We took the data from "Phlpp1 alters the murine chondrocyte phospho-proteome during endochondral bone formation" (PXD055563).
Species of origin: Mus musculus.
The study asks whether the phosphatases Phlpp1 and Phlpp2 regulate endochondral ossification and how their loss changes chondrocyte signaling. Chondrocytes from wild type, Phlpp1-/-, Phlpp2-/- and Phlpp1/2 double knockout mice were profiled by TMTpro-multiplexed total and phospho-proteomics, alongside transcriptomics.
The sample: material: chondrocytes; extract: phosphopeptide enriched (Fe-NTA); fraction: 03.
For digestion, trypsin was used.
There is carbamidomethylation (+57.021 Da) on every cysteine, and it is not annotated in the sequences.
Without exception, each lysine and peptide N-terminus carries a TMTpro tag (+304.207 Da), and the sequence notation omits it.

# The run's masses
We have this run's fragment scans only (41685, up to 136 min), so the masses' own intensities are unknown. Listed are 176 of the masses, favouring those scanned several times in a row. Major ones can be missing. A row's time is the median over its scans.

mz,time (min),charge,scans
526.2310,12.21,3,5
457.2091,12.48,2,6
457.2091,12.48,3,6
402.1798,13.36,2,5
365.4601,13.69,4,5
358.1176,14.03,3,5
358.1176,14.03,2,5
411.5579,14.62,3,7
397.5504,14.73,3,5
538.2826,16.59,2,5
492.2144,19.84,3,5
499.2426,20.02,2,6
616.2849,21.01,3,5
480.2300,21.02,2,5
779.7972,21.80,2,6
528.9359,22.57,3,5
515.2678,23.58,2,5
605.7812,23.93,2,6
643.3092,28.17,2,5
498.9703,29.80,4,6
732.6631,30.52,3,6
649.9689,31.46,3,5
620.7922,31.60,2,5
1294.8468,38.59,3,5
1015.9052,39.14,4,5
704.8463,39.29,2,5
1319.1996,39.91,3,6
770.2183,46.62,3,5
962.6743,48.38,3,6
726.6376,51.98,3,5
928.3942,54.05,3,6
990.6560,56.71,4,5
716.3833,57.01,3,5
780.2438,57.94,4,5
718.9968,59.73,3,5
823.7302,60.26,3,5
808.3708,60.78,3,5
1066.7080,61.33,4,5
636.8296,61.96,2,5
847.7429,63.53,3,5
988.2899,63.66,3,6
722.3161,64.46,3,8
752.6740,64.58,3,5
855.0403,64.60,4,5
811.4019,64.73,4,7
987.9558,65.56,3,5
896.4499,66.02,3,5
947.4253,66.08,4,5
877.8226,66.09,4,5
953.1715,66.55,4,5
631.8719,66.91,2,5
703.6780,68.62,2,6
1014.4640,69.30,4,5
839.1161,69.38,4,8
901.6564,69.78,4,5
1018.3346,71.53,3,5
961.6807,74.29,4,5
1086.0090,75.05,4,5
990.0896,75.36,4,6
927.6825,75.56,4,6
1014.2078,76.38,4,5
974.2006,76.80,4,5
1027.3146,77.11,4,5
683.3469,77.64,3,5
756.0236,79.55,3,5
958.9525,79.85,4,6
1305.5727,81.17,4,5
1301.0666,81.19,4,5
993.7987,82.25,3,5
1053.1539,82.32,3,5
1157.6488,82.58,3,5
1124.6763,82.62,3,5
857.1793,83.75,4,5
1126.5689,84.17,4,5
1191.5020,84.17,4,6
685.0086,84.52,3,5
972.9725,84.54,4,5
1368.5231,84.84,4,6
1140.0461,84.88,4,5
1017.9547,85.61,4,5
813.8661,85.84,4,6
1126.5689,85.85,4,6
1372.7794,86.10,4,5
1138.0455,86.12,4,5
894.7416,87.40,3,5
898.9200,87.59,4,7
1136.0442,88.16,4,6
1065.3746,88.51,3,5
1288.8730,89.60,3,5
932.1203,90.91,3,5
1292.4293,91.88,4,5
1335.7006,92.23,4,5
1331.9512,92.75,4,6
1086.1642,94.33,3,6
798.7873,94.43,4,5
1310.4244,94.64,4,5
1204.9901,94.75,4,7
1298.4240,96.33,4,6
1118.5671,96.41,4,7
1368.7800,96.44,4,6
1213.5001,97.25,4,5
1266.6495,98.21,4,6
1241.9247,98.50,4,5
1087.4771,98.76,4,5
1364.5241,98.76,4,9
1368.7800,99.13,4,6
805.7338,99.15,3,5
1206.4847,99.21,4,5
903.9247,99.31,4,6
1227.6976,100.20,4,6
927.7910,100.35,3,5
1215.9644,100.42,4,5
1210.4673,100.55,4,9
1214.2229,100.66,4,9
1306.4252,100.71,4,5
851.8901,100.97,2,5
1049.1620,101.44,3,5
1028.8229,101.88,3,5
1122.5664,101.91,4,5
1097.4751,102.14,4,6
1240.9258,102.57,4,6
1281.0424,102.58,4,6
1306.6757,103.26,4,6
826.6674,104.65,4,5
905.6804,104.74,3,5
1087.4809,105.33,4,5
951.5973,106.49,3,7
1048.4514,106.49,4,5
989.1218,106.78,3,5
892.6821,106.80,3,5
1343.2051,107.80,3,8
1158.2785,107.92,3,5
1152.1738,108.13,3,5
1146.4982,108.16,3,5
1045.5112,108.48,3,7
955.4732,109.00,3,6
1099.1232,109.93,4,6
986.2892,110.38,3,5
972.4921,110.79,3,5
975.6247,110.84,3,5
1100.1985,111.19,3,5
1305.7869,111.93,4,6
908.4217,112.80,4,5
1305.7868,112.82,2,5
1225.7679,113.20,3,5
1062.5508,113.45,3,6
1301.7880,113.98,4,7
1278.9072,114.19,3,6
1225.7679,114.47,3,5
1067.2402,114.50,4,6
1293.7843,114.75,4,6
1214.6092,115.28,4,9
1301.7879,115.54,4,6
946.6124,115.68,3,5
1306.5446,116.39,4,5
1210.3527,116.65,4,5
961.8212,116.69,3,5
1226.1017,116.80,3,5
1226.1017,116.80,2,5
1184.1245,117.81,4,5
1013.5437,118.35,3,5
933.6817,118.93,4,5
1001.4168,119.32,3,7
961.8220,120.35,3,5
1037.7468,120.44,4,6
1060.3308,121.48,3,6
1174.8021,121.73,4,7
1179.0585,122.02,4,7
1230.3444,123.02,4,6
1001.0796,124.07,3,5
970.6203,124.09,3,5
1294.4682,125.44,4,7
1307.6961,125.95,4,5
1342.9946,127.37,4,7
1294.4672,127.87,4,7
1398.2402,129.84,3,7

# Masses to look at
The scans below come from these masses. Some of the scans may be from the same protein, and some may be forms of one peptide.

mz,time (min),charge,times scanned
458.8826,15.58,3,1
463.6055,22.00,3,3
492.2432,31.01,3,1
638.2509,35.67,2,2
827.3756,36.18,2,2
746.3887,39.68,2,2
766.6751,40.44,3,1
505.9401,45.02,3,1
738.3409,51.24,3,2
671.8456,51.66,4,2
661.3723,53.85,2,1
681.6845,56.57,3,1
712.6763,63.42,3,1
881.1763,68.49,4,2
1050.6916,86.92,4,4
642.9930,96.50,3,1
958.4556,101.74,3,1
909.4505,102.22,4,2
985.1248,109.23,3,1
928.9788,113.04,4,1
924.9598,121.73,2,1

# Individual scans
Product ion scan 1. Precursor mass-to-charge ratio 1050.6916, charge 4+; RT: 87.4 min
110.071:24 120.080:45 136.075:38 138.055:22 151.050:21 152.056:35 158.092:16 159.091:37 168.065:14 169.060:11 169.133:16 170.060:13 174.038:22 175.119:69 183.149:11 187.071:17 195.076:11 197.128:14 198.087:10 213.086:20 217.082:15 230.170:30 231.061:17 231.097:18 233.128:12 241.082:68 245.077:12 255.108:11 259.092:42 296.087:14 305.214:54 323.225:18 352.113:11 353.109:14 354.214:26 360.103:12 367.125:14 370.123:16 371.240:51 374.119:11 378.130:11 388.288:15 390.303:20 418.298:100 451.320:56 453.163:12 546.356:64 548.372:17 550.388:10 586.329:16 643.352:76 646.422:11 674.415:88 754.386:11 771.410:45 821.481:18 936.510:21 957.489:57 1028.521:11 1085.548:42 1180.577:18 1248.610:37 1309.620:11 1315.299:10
Best match: IQQFDDEEEEEEEGQGSAES(ph)DGEYGAWQGSQPVR (50%); alternatively IQQFDDEEEEEEEGQGS(ph)AESDGEYGAWQGSQPVR (35%)
The site of the modification is ambiguous.
Source protein: Serine/threonine-protein phosphatase 6 regulatory subunit 1 (Ppp6r1, Q7TSI3)
Peak labels for the leading candidate: 175.119 -> y1, 371.240 -> y3, 586.329 -> y5, 643.352 -> y6, 771.410 -> y7, 957.489 -> y8, 1028.521 -> y9, 1085.548 -> y10, 1248.610 -> y11, 418.298 -> b1, 546.356 -> b2, 674.415 -> b3, 821.481 -> b4, 936.510 -> b5, 1180.577 -> b7, 1309.620 -> b8, 158.092 -> y1-NH3, 354.214 -> y3-NH3, 754.386 -> y7-NH3, 390.303 -> a1, 646.422 -> a3, 169.060 -> internal-EG-H2O, 169.133 -> internal-PV-CO, 187.071 -> internal-EG, 197.128 -> internal-PV, 217.082 -> internal-DE-CO, 231.061 -> internal-DD, 231.097 -> internal-EE-CO, 241.082 -> internal-EE-H2O, 245.077 -> internal-DE, 259.092 -> internal-EE, 360.103 -> internal-DDE, 374.119 -> internal-DEE, 378.130 -> internal-FDD, 120.080 -> immonium F, 136.075 -> immonium Y, 159.091 -> immonium W, 305.214 -> cleaved tag

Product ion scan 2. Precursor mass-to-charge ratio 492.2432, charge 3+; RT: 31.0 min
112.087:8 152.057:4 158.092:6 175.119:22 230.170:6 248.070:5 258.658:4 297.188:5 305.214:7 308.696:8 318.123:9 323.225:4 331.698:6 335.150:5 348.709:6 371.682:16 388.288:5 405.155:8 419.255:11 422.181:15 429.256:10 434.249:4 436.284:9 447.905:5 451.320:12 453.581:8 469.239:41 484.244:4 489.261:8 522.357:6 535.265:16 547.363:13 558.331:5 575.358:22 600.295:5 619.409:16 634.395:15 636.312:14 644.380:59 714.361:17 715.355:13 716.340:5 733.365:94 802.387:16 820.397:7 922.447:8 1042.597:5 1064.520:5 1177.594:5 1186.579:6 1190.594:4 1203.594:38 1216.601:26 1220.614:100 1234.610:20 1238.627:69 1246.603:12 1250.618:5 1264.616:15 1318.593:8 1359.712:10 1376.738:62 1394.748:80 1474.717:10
Best match: NRS(ph)PTLSCR (99%)
Source protein: Rho GTPase-activating protein 21 (Arhgap21, Q6DFV3)
Peak labels: 175.119 -> y1, 335.150 -> y2, 422.181 -> y3, 535.265 -> y4, 636.312 -> y5, 733.365 -> y6, 419.255 -> b1, 575.358 -> b2, 371.682 -> b3 2+, 158.092 -> y1-NH3, 318.123 -> y2-NH3, 405.155 -> y3-NH3, 715.355 -> y6-H2O, 716.340 -> y6-NH3, 802.387 -> y7-H3PO4, 558.331 -> b2-NH3, 644.380 -> b3-H3PO4, 922.447 -> b5-H2O, 1042.597 -> b7-H3PO4, 547.363 -> a2, 714.361 -> a3, 1474.717 -> prec, 112.087 -> immonium R-NH3, 305.214 -> cleaved tag

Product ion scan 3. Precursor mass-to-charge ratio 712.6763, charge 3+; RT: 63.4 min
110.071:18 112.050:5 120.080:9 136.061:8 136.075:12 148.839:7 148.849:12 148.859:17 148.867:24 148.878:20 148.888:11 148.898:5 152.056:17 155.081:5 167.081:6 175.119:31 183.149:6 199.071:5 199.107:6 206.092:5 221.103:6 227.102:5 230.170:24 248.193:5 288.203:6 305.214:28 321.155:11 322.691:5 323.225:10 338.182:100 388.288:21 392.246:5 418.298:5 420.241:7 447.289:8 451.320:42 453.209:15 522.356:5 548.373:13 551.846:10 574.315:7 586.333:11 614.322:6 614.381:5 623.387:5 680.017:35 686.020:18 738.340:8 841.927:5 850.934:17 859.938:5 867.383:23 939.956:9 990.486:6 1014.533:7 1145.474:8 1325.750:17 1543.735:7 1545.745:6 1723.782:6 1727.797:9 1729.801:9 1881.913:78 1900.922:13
Best match: SKS(ph)YDEGLDDYR (95%)
Source protein: Rho GTPase-activating protein 21 (Arhgap21, Q6DFV3)
Peak labels: 175.119 -> y1, 338.182 -> y2, 453.209 -> y3, 738.340 -> y6, 867.383 -> y7, 1145.474 -> y9, 392.246 -> b1, 321.155 -> y2-NH3, 447.289 -> b3-H3PO4 2+, 586.333 -> b5-H3PO4 2+, 850.934 -> b10-H3PO4 2+, 680.017 -> prec-H3PO4 3+, 136.075 -> immonium Y, 305.214 -> cleaved tag

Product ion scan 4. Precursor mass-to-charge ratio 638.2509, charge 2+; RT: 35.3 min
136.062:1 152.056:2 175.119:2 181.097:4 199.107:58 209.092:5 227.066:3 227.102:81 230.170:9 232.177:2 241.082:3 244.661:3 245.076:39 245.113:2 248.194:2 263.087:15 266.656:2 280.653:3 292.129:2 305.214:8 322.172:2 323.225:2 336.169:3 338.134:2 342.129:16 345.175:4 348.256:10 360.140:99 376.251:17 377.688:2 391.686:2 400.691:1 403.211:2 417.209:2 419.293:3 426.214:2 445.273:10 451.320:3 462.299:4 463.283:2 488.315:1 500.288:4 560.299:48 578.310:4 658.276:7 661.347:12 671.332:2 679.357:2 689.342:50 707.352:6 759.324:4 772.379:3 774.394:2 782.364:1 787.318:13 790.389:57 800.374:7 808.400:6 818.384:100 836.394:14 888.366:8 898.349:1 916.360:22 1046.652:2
Best match: AS(ph)DEEPED (99%)
Source protein: DIS3-like exonuclease 2 (Dis3l2, Q8CI75)
Peak labels: 263.087 -> y2, 360.140 -> y3, 376.251 -> b1, 658.276 -> b3, 787.318 -> b4, 916.360 -> b5, 245.076 -> y2-H2O, 342.129 -> y3-H2O, 445.273 -> b2-H3PO4, 560.299 -> b3-H3PO4, 689.342 -> b4-H3PO4, 818.384 -> b5-H3PO4, 898.349 -> b5-H2O, 348.256 -> a1, 759.324 -> a4, 888.366 -> a5, 199.107 -> internal-EP-CO, 209.092 -> internal-EP-H2O, 227.102 -> internal-EP, 305.214 -> cleaved tag

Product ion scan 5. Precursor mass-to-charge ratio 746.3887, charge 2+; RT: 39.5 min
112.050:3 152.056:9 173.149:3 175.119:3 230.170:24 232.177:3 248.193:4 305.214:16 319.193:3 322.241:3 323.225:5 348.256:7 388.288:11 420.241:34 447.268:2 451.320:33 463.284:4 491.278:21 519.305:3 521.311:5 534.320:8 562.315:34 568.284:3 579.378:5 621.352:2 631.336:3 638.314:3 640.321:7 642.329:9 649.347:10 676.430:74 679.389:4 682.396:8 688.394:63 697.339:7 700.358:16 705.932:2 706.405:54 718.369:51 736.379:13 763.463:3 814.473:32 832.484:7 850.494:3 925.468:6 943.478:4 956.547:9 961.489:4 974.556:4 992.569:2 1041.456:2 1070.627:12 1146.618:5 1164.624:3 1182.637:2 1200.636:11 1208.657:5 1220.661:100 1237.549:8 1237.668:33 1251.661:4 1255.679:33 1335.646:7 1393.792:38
Best match: DAASS(ph)PQK (90%); alternatively DAAS(ph)SPQK (10%)
The site of the modification is ambiguous.
Source protein: RNA polymerase II elongation factor ELL2 (Ell2, Q3UKU1)
Peak labels for the leading candidate: 451.320 -> y1, 579.378 -> y2, 676.430 -> y3, 420.241 -> b1, 491.278 -> b2, 562.315 -> b3, 649.347 -> b4, 1041.456 -> b7, 832.484 -> y5-H3PO4, 974.556 -> y7-H3PO4, 631.336 -> b4-H2O, 718.369 -> b5-H3PO4, 943.478 -> b7-H3PO4, 463.284 -> a2, 534.320 -> a3, 621.352 -> a4, 305.214 -> cleaved tag

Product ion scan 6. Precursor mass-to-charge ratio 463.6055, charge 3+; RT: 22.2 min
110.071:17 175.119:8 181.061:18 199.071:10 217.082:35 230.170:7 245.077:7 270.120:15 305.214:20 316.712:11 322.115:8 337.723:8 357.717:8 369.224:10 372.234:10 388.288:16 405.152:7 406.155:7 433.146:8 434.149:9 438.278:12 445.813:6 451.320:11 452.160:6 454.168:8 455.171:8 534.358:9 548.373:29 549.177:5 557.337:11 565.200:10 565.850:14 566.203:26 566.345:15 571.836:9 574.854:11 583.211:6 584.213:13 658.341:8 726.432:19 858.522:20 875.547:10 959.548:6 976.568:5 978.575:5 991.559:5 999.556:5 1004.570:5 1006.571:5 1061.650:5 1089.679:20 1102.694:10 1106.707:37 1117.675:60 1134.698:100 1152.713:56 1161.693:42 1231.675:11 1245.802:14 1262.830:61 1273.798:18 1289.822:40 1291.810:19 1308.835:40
Best match: not identified

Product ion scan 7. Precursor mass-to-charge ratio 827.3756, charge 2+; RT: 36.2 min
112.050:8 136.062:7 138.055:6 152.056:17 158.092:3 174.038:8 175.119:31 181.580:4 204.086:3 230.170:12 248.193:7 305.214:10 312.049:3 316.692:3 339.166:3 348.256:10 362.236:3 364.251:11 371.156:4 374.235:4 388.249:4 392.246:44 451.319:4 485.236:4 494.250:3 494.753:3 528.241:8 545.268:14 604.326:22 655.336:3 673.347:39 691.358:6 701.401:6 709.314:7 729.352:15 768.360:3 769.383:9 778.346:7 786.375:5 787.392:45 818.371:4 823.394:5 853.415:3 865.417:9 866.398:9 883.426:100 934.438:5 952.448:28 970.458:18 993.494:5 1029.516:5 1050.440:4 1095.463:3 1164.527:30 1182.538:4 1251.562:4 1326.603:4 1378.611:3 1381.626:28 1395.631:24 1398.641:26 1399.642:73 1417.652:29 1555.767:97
Best match: SPDS(ph)PGPSPSADR (99%)
Source protein: BLOC-3 complex member HPS4 (Hps4, Q99KG7)
Peak labels: 175.119 -> y1, 545.268 -> y5, 729.352 -> y7, 786.375 -> y8, 883.426 -> y9, 392.246 -> b1, 604.326 -> b3, 158.092 -> y1-NH3, 528.241 -> y5-NH3, 768.360 -> y8-H2O, 865.417 -> y9-H2O, 866.398 -> y9-NH3, 952.448 -> y10-H3PO4, 1164.527 -> y12-H3PO4, 673.347 -> b4-H3PO4, 364.251 -> a1, 818.371 -> prec-H2O 2+, 339.166 -> internal-PGPS, 371.156 -> internal-PSAD, 305.214 -> cleaved tag

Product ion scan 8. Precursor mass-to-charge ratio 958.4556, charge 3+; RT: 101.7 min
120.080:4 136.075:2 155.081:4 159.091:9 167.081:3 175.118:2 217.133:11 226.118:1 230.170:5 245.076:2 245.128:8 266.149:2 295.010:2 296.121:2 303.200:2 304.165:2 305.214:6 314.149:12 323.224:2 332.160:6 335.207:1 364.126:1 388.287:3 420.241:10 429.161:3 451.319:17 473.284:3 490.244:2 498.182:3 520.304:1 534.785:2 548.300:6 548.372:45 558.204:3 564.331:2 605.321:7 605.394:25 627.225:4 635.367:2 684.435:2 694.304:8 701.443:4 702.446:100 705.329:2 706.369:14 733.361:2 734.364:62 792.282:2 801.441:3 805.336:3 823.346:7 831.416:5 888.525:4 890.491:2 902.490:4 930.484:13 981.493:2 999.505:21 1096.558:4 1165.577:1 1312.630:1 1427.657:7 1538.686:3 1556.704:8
Best match: DQGEPVS(ph)PSEDEPFSWPGPK (95%)
Source protein: Rho GTPase-activating protein 21 (Arhgap21, Q6DFV3)
Peak labels: 451.319 -> y1, 548.372 -> y2, 605.394 -> y3, 303.200 -> y3 2+, 702.446 -> y4, 888.525 -> y5, 420.241 -> b1, 548.300 -> b2, 605.321 -> b3, 734.364 -> b4, 831.416 -> b5, 930.484 -> b6, 684.435 -> y4-H2O, 999.505 -> b7-H3PO4, 1096.558 -> b8-H3PO4, 1312.630 -> b10-H3PO4, 1427.657 -> b11-H3PO4, 1556.704 -> b12-H3PO4, 520.304 -> a2, 706.369 -> a4, 902.490 -> a6, 155.081 -> internal-PG, 217.133 -> internal-PF-CO, 245.076 -> internal-ED, 245.128 -> internal-PF, 314.149 -> internal-PFS-H2O, 332.160 -> internal-PFS, 364.126 -> internal-PVS(ph), 429.161 -> internal-PSED, 558.204 -> internal-PSEDE, 120.080 -> immonium F, 159.091 -> immonium W, 305.214 -> cleaved tag

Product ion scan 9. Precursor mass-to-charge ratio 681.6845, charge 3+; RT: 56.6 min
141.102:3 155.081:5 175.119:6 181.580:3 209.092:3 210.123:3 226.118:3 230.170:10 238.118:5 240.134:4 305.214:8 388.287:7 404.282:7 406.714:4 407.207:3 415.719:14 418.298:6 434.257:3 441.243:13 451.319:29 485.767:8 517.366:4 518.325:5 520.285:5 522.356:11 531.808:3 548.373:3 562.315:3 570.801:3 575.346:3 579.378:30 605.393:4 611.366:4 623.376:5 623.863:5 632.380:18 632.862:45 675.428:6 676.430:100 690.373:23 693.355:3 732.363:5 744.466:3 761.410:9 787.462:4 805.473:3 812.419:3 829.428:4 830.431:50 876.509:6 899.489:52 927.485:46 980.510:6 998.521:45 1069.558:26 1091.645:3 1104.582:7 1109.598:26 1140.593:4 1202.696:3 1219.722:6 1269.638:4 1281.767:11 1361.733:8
Best match: VNGDAS(ph)PAAAEPGAK (99%)
Source protein: Myristoylated alanine-rich C-kinase substrate (Marcks, P26645)
Peak labels: 451.319 -> y1, 522.356 -> y2, 579.378 -> y3, 676.430 -> y4, 805.473 -> y5, 876.509 -> y6, 404.282 -> b1, 518.325 -> b2, 575.346 -> b3, 690.373 -> b4, 761.410 -> b5, 787.462 -> y5-H2O, 830.431 -> b6-H3PO4, 927.485 -> b7-H3PO4, 998.521 -> b8-H3PO4, 1069.558 -> b9-H3PO4, 1140.593 -> b10-H3PO4, 1269.638 -> b11-H3PO4, 155.081 -> internal-PG, 226.118 -> internal-PGA, 240.134 -> internal-PAA, 305.214 -> cleaved tag

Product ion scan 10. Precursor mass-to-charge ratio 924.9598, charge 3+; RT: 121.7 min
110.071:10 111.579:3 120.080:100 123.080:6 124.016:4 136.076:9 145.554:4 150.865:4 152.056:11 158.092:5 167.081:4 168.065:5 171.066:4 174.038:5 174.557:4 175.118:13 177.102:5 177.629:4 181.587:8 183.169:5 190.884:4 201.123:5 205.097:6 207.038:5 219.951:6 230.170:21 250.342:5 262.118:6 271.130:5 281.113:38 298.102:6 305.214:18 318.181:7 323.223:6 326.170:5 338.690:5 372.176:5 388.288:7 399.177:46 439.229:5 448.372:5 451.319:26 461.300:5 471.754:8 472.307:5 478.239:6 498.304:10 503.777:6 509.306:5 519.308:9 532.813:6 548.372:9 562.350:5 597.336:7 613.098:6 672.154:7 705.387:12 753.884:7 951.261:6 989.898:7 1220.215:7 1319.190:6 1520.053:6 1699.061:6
Best match: none found

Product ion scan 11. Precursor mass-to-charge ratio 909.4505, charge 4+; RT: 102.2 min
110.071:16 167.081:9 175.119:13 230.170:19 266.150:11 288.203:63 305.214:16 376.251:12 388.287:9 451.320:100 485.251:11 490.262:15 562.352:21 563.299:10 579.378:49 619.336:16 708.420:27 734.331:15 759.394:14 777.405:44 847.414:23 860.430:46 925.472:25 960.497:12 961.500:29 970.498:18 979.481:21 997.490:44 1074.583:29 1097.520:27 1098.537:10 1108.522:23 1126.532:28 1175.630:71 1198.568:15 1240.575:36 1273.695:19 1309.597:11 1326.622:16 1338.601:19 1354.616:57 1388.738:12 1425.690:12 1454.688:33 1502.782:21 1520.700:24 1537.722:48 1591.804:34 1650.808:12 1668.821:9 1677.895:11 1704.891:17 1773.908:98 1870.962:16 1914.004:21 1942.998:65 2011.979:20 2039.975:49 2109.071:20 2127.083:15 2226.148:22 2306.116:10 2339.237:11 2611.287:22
Best match: AQDSAMAEVVERLS(ph)PAPSVLTGDGCEQK as its M+1 isotope (85%); alternatively AQDSAMAEVVERLSPAPS(ph)VLTGDGCEQK as its M+1 isotope (15%)
The site of the modification is ambiguous.
Source protein: Ubiquitin carboxyl-terminal hydrolase 42 (Usp42, B2RQC2)
Peak labels for the leading candidate: 451.320 -> y1, 579.378 -> y2, 708.420 -> y3, 925.472 -> y5, 1097.520 -> y7, 1198.568 -> y8, 376.251 -> b1, 619.336 -> b3, 777.405 -> b5, 979.481 -> b7, 1108.522 -> b8, 1591.804 -> b12, 1704.891 -> b13, 2039.975 -> b16, 562.352 -> y2-NH3, 759.394 -> b5-H2O, 1773.908 -> b14-H3PO4, 1870.962 -> b15-H3PO4, 2306.116 -> b19-NH3, 1454.688 -> b25-H2O 2+, 2011.979 -> a16, 266.150 -> internal-PAP, 305.214 -> cleaved tag

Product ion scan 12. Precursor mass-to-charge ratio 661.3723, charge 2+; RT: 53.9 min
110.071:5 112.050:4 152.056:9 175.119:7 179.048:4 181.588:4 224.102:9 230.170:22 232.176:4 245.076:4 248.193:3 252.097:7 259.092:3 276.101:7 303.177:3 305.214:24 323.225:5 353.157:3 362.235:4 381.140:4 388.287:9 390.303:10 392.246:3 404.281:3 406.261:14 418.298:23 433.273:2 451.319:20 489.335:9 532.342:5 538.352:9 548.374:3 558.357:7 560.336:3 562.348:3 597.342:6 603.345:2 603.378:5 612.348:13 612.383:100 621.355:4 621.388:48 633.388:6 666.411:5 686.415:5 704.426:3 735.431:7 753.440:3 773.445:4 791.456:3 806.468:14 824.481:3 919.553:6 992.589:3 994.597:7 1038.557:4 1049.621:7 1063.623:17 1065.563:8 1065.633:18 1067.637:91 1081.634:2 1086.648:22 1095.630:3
Best match: VGATAS(ph)K (55%); alternatively VGAT(ph)ASK (10%)
The site of the modification is ambiguous.
Source protein: Mediator of RNA polymerase II transcription subunit 13 (Med13, Q5SWW4), if the peptide is right
Peak labels for the leading candidate: 451.319 -> y1, 404.281 -> b1, 532.342 -> b3, 633.388 -> b4, 704.426 -> b5, 686.415 -> b5-H2O, 773.445 -> b6-H3PO4, 612.383 -> prec-H3PO4 2+, 305.214 -> cleaved tag

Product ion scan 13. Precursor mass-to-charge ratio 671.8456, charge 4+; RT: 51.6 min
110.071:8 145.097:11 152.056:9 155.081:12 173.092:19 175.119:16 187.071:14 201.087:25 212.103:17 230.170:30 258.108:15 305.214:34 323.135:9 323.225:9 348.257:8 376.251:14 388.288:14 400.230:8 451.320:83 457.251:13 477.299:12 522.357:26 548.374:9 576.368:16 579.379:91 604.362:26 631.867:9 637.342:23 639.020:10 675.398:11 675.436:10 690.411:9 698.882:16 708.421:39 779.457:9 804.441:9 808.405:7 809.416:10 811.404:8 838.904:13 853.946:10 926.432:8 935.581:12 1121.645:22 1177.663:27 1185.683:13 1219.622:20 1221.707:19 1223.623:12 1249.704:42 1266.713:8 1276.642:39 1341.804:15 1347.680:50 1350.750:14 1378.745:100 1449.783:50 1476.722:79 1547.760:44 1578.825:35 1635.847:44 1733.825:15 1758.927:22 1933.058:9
Best match: KES(ph)GEGAEAEGATAEGAK (99%)
Source protein: Myristoylated alanine-rich C-kinase substrate (Marcks, P26645)
Peak labels: 451.320 -> y1, 522.357 -> y2, 579.379 -> y3, 708.421 -> y4, 779.457 -> y5, 1219.622 -> b5, 1276.642 -> b6, 1347.680 -> b7, 1476.722 -> b8, 1547.760 -> b9, 838.904 -> b10 2+, 1733.825 -> b11, 690.411 -> y4-H2O, 935.581 -> b3-H3PO4, 1121.645 -> b5-H3PO4, 1249.704 -> b7-H3PO4, 1378.745 -> b8-H3PO4, 1449.783 -> b9-H3PO4, 1578.825 -> b10-H3PO4, 1635.847 -> b11-H3PO4, 853.946 -> b12-H3PO4 2+, 145.097 -> internal-AT-CO, 155.081 -> internal-AT-H2O, 173.092 -> internal-AT, 187.071 -> internal-GE, 201.087 -> internal-AE, 258.108 -> internal-EGA, 305.214 -> cleaved tag

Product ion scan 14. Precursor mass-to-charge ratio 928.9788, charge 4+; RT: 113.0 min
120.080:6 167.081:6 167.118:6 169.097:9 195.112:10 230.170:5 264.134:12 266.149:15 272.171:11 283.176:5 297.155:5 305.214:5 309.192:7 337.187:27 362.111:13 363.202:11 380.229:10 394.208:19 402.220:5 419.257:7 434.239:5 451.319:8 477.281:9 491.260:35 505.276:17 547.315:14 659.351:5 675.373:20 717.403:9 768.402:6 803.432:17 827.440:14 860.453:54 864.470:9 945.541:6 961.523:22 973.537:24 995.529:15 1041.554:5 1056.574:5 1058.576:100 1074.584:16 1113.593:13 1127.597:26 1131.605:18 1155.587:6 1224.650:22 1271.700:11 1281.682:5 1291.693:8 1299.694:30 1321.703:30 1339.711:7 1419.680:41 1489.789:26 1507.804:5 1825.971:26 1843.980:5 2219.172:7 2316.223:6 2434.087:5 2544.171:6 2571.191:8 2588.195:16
Best match: NQQQGLTGPAPPPAQPPAAPAPPS(ph)PPFGFQLPR (99%)
Source protein: mRNA decay activator protein ZFP36L2 (Zfp36l2, P23949)
Peak labels: 272.171 -> y2, 717.403 -> y6, 864.470 -> y7, 961.523 -> y8, 1058.576 -> y9, 1419.680 -> y12, 419.257 -> b1, 547.315 -> b2, 675.373 -> b3, 803.432 -> b4, 860.453 -> b5, 973.537 -> b6, 1074.584 -> b7, 1131.605 -> b8, 1299.694 -> b10, 1041.554 -> y9-NH3, 1127.597 -> y10-H3PO4, 1224.650 -> y11-H3PO4, 1321.703 -> y12-H3PO4, 1489.789 -> y14-H3PO4, 1825.971 -> y18-H3PO4, 2219.172 -> y22-H3PO4, 2316.223 -> y23-H3PO4, 1056.574 -> b7-H2O, 1113.593 -> b8-H2O, 1281.682 -> b10-H2O, 945.541 -> a6, 1271.700 -> a10, 167.118 -> internal-PP-CO, 169.097 -> internal-PA, 195.112 -> internal-PP, 266.149 -> internal-PAP, 297.155 -> internal-PAQ, 337.187 -> internal-PPAA, 362.111 -> internal-PPS(ph), 363.202 -> internal-PAPP, 394.208 -> internal-PPAQ, 434.239 -> internal-PPAAP, 491.260 -> internal-PPPAQ, 505.276 -> internal-PPAAPA, 120.080 -> immonium F, 305.214 -> cleaved tag

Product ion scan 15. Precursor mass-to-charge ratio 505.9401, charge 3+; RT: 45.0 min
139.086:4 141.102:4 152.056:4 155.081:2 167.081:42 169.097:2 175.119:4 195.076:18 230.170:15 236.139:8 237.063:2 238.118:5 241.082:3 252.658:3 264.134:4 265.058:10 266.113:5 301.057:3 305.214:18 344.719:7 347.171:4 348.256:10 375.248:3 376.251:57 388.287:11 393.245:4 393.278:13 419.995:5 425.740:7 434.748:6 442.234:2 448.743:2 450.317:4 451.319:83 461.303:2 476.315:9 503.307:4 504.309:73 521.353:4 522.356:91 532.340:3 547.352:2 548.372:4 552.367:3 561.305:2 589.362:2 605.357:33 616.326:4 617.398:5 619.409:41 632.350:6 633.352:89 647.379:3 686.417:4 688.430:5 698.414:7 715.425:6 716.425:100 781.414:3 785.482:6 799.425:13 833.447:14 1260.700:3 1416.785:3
Best match: AQEPS(ph)PAK (99%)
Source protein: Ubiquitin carboxyl-terminal hydrolase 42 (Usp42, B2RQC2)
Peak labels: 451.319 -> y1, 522.356 -> y2, 619.409 -> y3, 442.234 -> y5 2+, 376.251 -> b1, 504.309 -> b2, 633.352 -> b3, 688.430 -> y4-H3PO4, 344.719 -> y4-H3PO4 2+, 785.482 -> y5-H3PO4, 393.245 -> y5-H3PO4 2+, 616.326 -> b3-NH3, 799.425 -> b5-H3PO4, 348.256 -> a1, 476.315 -> a2, 605.357 -> a3, 141.102 -> internal-PA-CO, 169.097 -> internal-PA, 237.063 -> internal-PS(ph)-CO, 265.058 -> internal-PS(ph), 305.214 -> cleaved tag

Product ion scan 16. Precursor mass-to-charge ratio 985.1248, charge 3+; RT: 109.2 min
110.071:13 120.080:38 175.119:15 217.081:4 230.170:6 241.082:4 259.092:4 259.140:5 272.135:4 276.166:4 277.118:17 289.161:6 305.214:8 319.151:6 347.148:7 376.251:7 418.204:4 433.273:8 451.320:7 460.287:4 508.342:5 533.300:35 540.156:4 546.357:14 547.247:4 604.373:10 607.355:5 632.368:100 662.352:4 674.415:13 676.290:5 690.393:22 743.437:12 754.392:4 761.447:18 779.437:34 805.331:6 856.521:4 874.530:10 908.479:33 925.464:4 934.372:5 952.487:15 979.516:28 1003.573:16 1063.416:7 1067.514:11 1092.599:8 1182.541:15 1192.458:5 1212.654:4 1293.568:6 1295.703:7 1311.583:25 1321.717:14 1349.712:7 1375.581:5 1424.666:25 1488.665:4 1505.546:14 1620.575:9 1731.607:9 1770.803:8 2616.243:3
Best match: AGLQSLETS(ph)GHLEDDFDM(ox)FALTR (75%); alternatively AGLQSLET(ph)SGHLEDDFDM(ox)FALTR (25%)
The site of the modification is ambiguous.
Source protein: Target of Myb1 membrane trafficking protein (Tom1, O88746)
Peak labels for the leading candidate: 175.119 -> y1, 276.166 -> y2, 460.287 -> y4, 607.355 -> y5, 754.392 -> y6, 1375.581 -> y11, 1488.665 -> y12, 376.251 -> b1, 433.273 -> b2, 546.357 -> b3, 674.415 -> b4, 761.447 -> b5, 874.530 -> b6, 1003.573 -> b7, 259.140 -> y2-NH3, 690.393 -> y6-CH4SO, 952.487 -> y8-CH4SO, 1067.514 -> y9-CH4SO, 1182.541 -> y10-CH4SO, 1311.583 -> y11-CH4SO, 1424.666 -> y12-CH4SO, 743.437 -> b5-H2O, 856.521 -> b6-H2O, 110.071 -> immonium H, 120.080 -> immonium F, 305.214 -> cleaved tag

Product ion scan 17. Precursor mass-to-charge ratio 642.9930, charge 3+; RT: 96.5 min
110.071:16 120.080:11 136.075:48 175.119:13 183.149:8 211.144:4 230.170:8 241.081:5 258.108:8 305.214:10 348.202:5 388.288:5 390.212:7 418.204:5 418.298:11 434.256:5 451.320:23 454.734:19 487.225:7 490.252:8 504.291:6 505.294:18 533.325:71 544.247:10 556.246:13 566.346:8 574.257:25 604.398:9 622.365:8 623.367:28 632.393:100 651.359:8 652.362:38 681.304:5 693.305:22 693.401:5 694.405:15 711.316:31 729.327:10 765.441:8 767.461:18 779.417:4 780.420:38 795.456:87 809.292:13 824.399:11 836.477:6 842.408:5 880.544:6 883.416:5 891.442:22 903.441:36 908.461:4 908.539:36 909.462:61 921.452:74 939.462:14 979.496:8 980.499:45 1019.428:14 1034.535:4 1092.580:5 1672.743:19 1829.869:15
Best match: IDVYLPLHSS(ph)QDR (90%); alternatively IDVYLPLHS(ph)SQDR (5%)
The site of the modification is ambiguous.
Source protein: Target of rapamycin complex 2 subunit MAPKAP1 (Mapkap1, Q8BKH7)
Peak labels for the leading candidate: 175.119 -> y1, 418.204 -> y3, 809.292 -> y6, 1019.428 -> y8, 418.298 -> b1, 533.325 -> b2, 632.393 -> b3, 795.456 -> b4, 908.539 -> b5, 487.225 -> y4-H3PO4, 574.257 -> y5-H3PO4, 711.316 -> y6-H3PO4, 824.399 -> y7-H3PO4, 921.452 -> y8-H3PO4, 1034.535 -> y9-H3PO4, 604.398 -> a3, 767.461 -> a4, 880.544 -> a5, 183.149 -> internal-LP-CO, 211.144 -> internal-LP, 348.202 -> internal-PLH, 110.071 -> immonium H, 136.075 -> immonium Y, 305.214 -> cleaved tag
Probable co-eluting peptide: EAFQEALAAAGDK [z=3] - 451.320 -> y1, 505.294 -> b2, 566.346 -> y2, 623.367 -> y3, 652.362 -> b3, 694.405 -> y4, 765.441 -> y5, 780.420 -> b4, 836.477 -> y6, 909.462 -> b5, 980.499 -> b6

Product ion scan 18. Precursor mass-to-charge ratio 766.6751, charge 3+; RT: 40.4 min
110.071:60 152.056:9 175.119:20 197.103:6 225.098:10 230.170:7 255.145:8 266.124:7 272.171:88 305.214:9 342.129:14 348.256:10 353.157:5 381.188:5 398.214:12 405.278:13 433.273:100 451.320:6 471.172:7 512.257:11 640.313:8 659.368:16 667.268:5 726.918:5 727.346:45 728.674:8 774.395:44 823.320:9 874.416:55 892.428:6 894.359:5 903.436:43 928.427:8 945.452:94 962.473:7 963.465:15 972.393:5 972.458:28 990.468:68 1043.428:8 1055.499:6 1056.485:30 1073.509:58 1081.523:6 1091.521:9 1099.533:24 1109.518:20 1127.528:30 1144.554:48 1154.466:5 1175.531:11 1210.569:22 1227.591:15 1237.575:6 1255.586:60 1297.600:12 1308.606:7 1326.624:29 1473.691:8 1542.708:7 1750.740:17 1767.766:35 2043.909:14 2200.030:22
Best match: QPEDESHQAFSQNGS(ph)PR (99%)
Source protein: Membrane-associated guanylate kinase, WW and PDZ domain-containing protein 3 (Magi3, Q9EQJ9)
Peak labels: 175.119 -> y1, 272.171 -> y2, 972.393 -> y8, 1043.428 -> y9, 433.273 -> b1, 659.368 -> b3, 774.395 -> b4, 903.436 -> b5, 990.468 -> b6, 1127.528 -> b7, 1255.586 -> b8, 1326.624 -> b9, 1473.691 -> b10, 255.145 -> y2-NH3, 398.214 -> y4-H3PO4, 512.257 -> y5-H3PO4, 640.313 -> y6-H3PO4, 727.346 -> y7-H3PO4, 874.416 -> y8-H3PO4, 945.452 -> y9-H3PO4, 1073.509 -> y10-H3PO4, 1154.466 -> y10-NH3, 1210.569 -> y11-H3PO4, 1297.600 -> y12-H3PO4, 1767.766 -> y16-H3PO4, 972.458 -> b6-H2O, 1109.518 -> b7-H2O, 1237.575 -> b8-H2O, 1308.606 -> b9-H2O, 1542.708 -> b11-H2O, 405.278 -> a1, 962.473 -> a6, 1099.533 -> a7, 1227.591 -> a8, 197.103 -> internal-SH-CO, 225.098 -> internal-SH, 266.124 -> internal-HQ, 342.129 -> internal-PED, 353.157 -> internal-SHQ, 471.172 -> internal-PEDE, 110.071 -> immonium H, 305.214 -> cleaved tag

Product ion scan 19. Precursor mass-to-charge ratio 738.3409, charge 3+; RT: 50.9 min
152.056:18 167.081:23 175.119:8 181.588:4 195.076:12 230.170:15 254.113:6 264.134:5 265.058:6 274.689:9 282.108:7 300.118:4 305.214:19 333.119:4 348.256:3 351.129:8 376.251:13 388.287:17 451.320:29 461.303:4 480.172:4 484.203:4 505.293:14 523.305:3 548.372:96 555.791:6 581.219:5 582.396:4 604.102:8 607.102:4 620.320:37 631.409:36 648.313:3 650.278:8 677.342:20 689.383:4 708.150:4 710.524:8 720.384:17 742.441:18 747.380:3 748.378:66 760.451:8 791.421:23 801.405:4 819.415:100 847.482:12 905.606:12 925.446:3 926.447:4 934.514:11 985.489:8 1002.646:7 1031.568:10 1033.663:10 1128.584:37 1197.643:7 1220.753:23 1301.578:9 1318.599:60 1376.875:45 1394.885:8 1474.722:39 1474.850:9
Best match: AEDGAAPS(ph)PSSET(ph)PK as its M+1 isotope (98%)
Source protein: Myristoylated alanine-rich C-kinase substrate (Marcks, P26645)
Peak labels: 451.320 -> y1, 548.372 -> y2, 274.689 -> y2 2+, 376.251 -> b1, 505.293 -> b2, 620.320 -> b3, 677.342 -> b4, 748.378 -> b5, 819.415 -> b6, 631.409 -> y3-H3PO4, 760.451 -> y4-H3PO4, 847.482 -> y5-H3PO4, 934.514 -> y6-H3PO4, 1031.568 -> y7-H3PO4, 648.313 -> y9-H3PO4 2+, 801.405 -> b6-H2O, 985.489 -> b8-H3PO4, 348.256 -> a1, 720.384 -> a5, 791.421 -> a6, 265.058 -> internal-PS(ph), 305.214 -> cleaved tag

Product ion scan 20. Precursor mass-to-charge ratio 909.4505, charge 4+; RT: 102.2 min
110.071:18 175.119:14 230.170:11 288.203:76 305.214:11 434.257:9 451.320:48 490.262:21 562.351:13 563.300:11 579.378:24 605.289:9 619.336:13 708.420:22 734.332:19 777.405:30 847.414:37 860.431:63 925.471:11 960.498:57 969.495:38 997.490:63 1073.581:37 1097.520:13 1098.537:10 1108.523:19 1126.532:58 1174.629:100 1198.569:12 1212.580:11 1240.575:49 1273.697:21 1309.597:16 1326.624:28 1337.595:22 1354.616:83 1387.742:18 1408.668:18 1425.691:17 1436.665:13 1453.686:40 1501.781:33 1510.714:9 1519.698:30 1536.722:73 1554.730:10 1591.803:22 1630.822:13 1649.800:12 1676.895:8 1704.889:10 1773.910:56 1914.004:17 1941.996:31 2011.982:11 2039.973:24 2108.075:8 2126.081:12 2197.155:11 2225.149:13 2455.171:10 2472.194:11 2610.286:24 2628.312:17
Best match: AQDSAMAEVVERLS(ph)PAPSVLTGDGCEQK as its M+1 isotope (95%)
Source protein: Ubiquitin carboxyl-terminal hydrolase 42 (Usp42, B2RQC2)
Peak labels: 451.320 -> y1, 579.378 -> y2, 708.420 -> y3, 925.471 -> y5, 1097.520 -> y7, 1198.569 -> y8, 619.336 -> b3, 777.405 -> b5, 1108.523 -> b8, 1591.803 -> b12, 1704.889 -> b13, 2039.973 -> b16, 562.351 -> y2-NH3, 1773.910 -> b14-H3PO4, 1941.996 -> b16-H3PO4, 2126.081 -> b18-H3PO4, 2225.149 -> b19-H3PO4, 1519.698 -> b26-NH3 2+, 1676.895 -> a13, 2011.982 -> a16, 305.214 -> cleaved tag

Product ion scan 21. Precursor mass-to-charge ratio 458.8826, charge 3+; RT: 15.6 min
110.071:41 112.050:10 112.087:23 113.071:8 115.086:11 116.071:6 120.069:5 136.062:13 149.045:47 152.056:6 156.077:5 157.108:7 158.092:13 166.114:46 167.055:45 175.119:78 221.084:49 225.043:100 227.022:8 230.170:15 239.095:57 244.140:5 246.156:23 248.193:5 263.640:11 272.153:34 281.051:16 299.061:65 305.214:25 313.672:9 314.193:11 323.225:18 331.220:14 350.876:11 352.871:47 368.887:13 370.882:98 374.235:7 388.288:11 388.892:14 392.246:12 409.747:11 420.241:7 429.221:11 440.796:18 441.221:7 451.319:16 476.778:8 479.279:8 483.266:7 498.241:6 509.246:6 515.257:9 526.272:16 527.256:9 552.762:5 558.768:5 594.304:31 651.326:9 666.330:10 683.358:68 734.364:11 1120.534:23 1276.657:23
Best match: SSDGT(ph)PDRR (99%)
Source protein: Transient receptor potential cation channel subfamily V member 4 (Trpv4, Q9EPK8)
Peak labels: 175.119 -> y1, 331.220 -> y2, 166.114 -> y2 2+, 272.153 -> y4 2+, 392.246 -> b1, 479.279 -> b2, 594.304 -> b3, 651.326 -> b4, 157.108 -> y1-H2O, 158.092 -> y1-NH3, 314.193 -> y2-NH3, 429.221 -> y3-NH3, 526.272 -> y4-NH3, 263.640 -> y4-NH3 2+, 313.672 -> y5-H3PO4 2+, 683.358 -> y6-H3PO4, 734.364 -> b5-H3PO4, 112.087 -> immonium R-NH3, 305.214 -> cleaved tag

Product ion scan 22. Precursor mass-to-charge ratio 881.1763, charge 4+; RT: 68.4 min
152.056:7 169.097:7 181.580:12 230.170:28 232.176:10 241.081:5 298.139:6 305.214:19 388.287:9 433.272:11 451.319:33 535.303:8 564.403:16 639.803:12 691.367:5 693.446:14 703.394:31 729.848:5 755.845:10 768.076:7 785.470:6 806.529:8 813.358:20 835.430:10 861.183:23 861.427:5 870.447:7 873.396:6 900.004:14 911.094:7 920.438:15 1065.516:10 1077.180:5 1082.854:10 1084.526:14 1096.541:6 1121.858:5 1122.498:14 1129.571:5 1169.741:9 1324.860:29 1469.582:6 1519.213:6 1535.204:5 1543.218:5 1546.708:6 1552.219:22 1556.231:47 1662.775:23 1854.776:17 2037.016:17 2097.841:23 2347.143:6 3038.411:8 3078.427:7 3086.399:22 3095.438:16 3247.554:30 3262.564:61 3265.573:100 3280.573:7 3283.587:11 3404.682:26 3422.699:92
Best match: QNGSNDSDRYS(ph)DNDEDSKIELK (98%)
Source protein: Lamina-associated polypeptide 2, isoforms beta/delta/epsilon/gamma (Tmpo, Q61029)
Peak labels: 451.319 -> y1, 564.403 -> y2, 693.446 -> y3, 806.529 -> y4, 785.470 -> y8 2+, 900.004 -> y10 2+, 433.272 -> b1, 691.367 -> b4, 920.438 -> b6, 1122.498 -> b8, 639.803 -> b9 2+, 755.845 -> b11-H3PO4 2+, 813.358 -> b12-H3PO4 2+, 1854.776 -> b14-H3PO4, 305.214 -> cleaved tag

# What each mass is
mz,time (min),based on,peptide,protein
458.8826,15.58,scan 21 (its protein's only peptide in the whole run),SSDGT(ph)PDRR,Trpv4 (rests on one peptide)
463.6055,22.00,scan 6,unlabelled,-
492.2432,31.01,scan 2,NRS(ph)PTLSCR,Arhgap21
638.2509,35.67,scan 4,AS(ph)DEEPED,Dis3l2
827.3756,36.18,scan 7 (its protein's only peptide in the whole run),SPDS(ph)PGPSPSADR,Hps4 (rests on one peptide)
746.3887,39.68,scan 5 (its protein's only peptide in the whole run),DAASS(ph)PQK (site uncertain),Ell2 (rests on one peptide)
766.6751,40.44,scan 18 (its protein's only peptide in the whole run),QPEDESHQAFSQNGS(ph)PR,Magi3 (rests on one peptide)
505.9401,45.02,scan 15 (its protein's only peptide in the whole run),AQEPS(ph)PAK,Usp42 (rests on one peptide)
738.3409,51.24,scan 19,AEDGAAPS(ph)PSSET(ph)PK as its M+1 isotope,Marcks
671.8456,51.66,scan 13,KES(ph)GEGAEAEGATAEGAK,Marcks
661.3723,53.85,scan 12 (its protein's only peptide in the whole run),VGATAS(ph)K (uncertain),"Med13, if the peptide is right (rests on one peptide)"
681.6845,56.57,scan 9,VNGDAS(ph)PAAAEPGAK,Marcks
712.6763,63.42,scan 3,SKS(ph)YDEGLDDYR,Arhgap21
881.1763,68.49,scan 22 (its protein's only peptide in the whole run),QNGSNDSDRYS(ph)DNDEDSKIELK,Tmpo (rests on one peptide)
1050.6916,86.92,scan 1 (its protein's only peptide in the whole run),IQQFDDEEEEEEEGQGSAES(ph)DGEYGAWQGSQPVR (site uncertain),Ppp6r1 (rests on one peptide)
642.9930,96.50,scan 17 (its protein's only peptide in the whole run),IDVYLPLHSS(ph)QDR (site uncertain),Mapkap1 (rests on one peptide)
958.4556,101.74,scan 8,DQGEPVS(ph)PSEDEPFSWPGPK,Arhgap21
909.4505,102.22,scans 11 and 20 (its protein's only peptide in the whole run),AQDSAMAEVVERLS(ph)PAPSVLTGDGCEQK as its M+1 isotope,Usp42 (rests on one peptide)
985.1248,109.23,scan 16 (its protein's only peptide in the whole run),AGLQSLETS(ph)GHLEDDFDM(ox)FALTR (site uncertain),Tom1 (rests on one peptide)
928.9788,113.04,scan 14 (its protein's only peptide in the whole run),NQQQGLTGPAPPPAQPPAAPAPPS(ph)PPFGFQLPR,Zfp36l2 (rests on one peptide)
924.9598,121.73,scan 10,unlabelled,-

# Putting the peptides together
- Scans 2, 3 and 8: 3 peptides of Rho GTPase-activating protein 21 (Arhgap21, Q6DFV3). These scans cover residues 36-55, 873-884 and 1500-1508 of its 1945 residues.
- Scans 9, 13 and 19: 3 peptides of Myristoylated alanine-rich C-kinase substrate (Marcks, P26645). These scans cover residues 41-55, 131-145 and 169-186 of its 309 residues.
- Scans 11, 15 and 20: 2 peptides of Ubiquitin carboxyl-terminal hydrolase 42 (Usp42, B2RQC2). These scans cover residues 845-872 and 932-939 of its 1324 residues.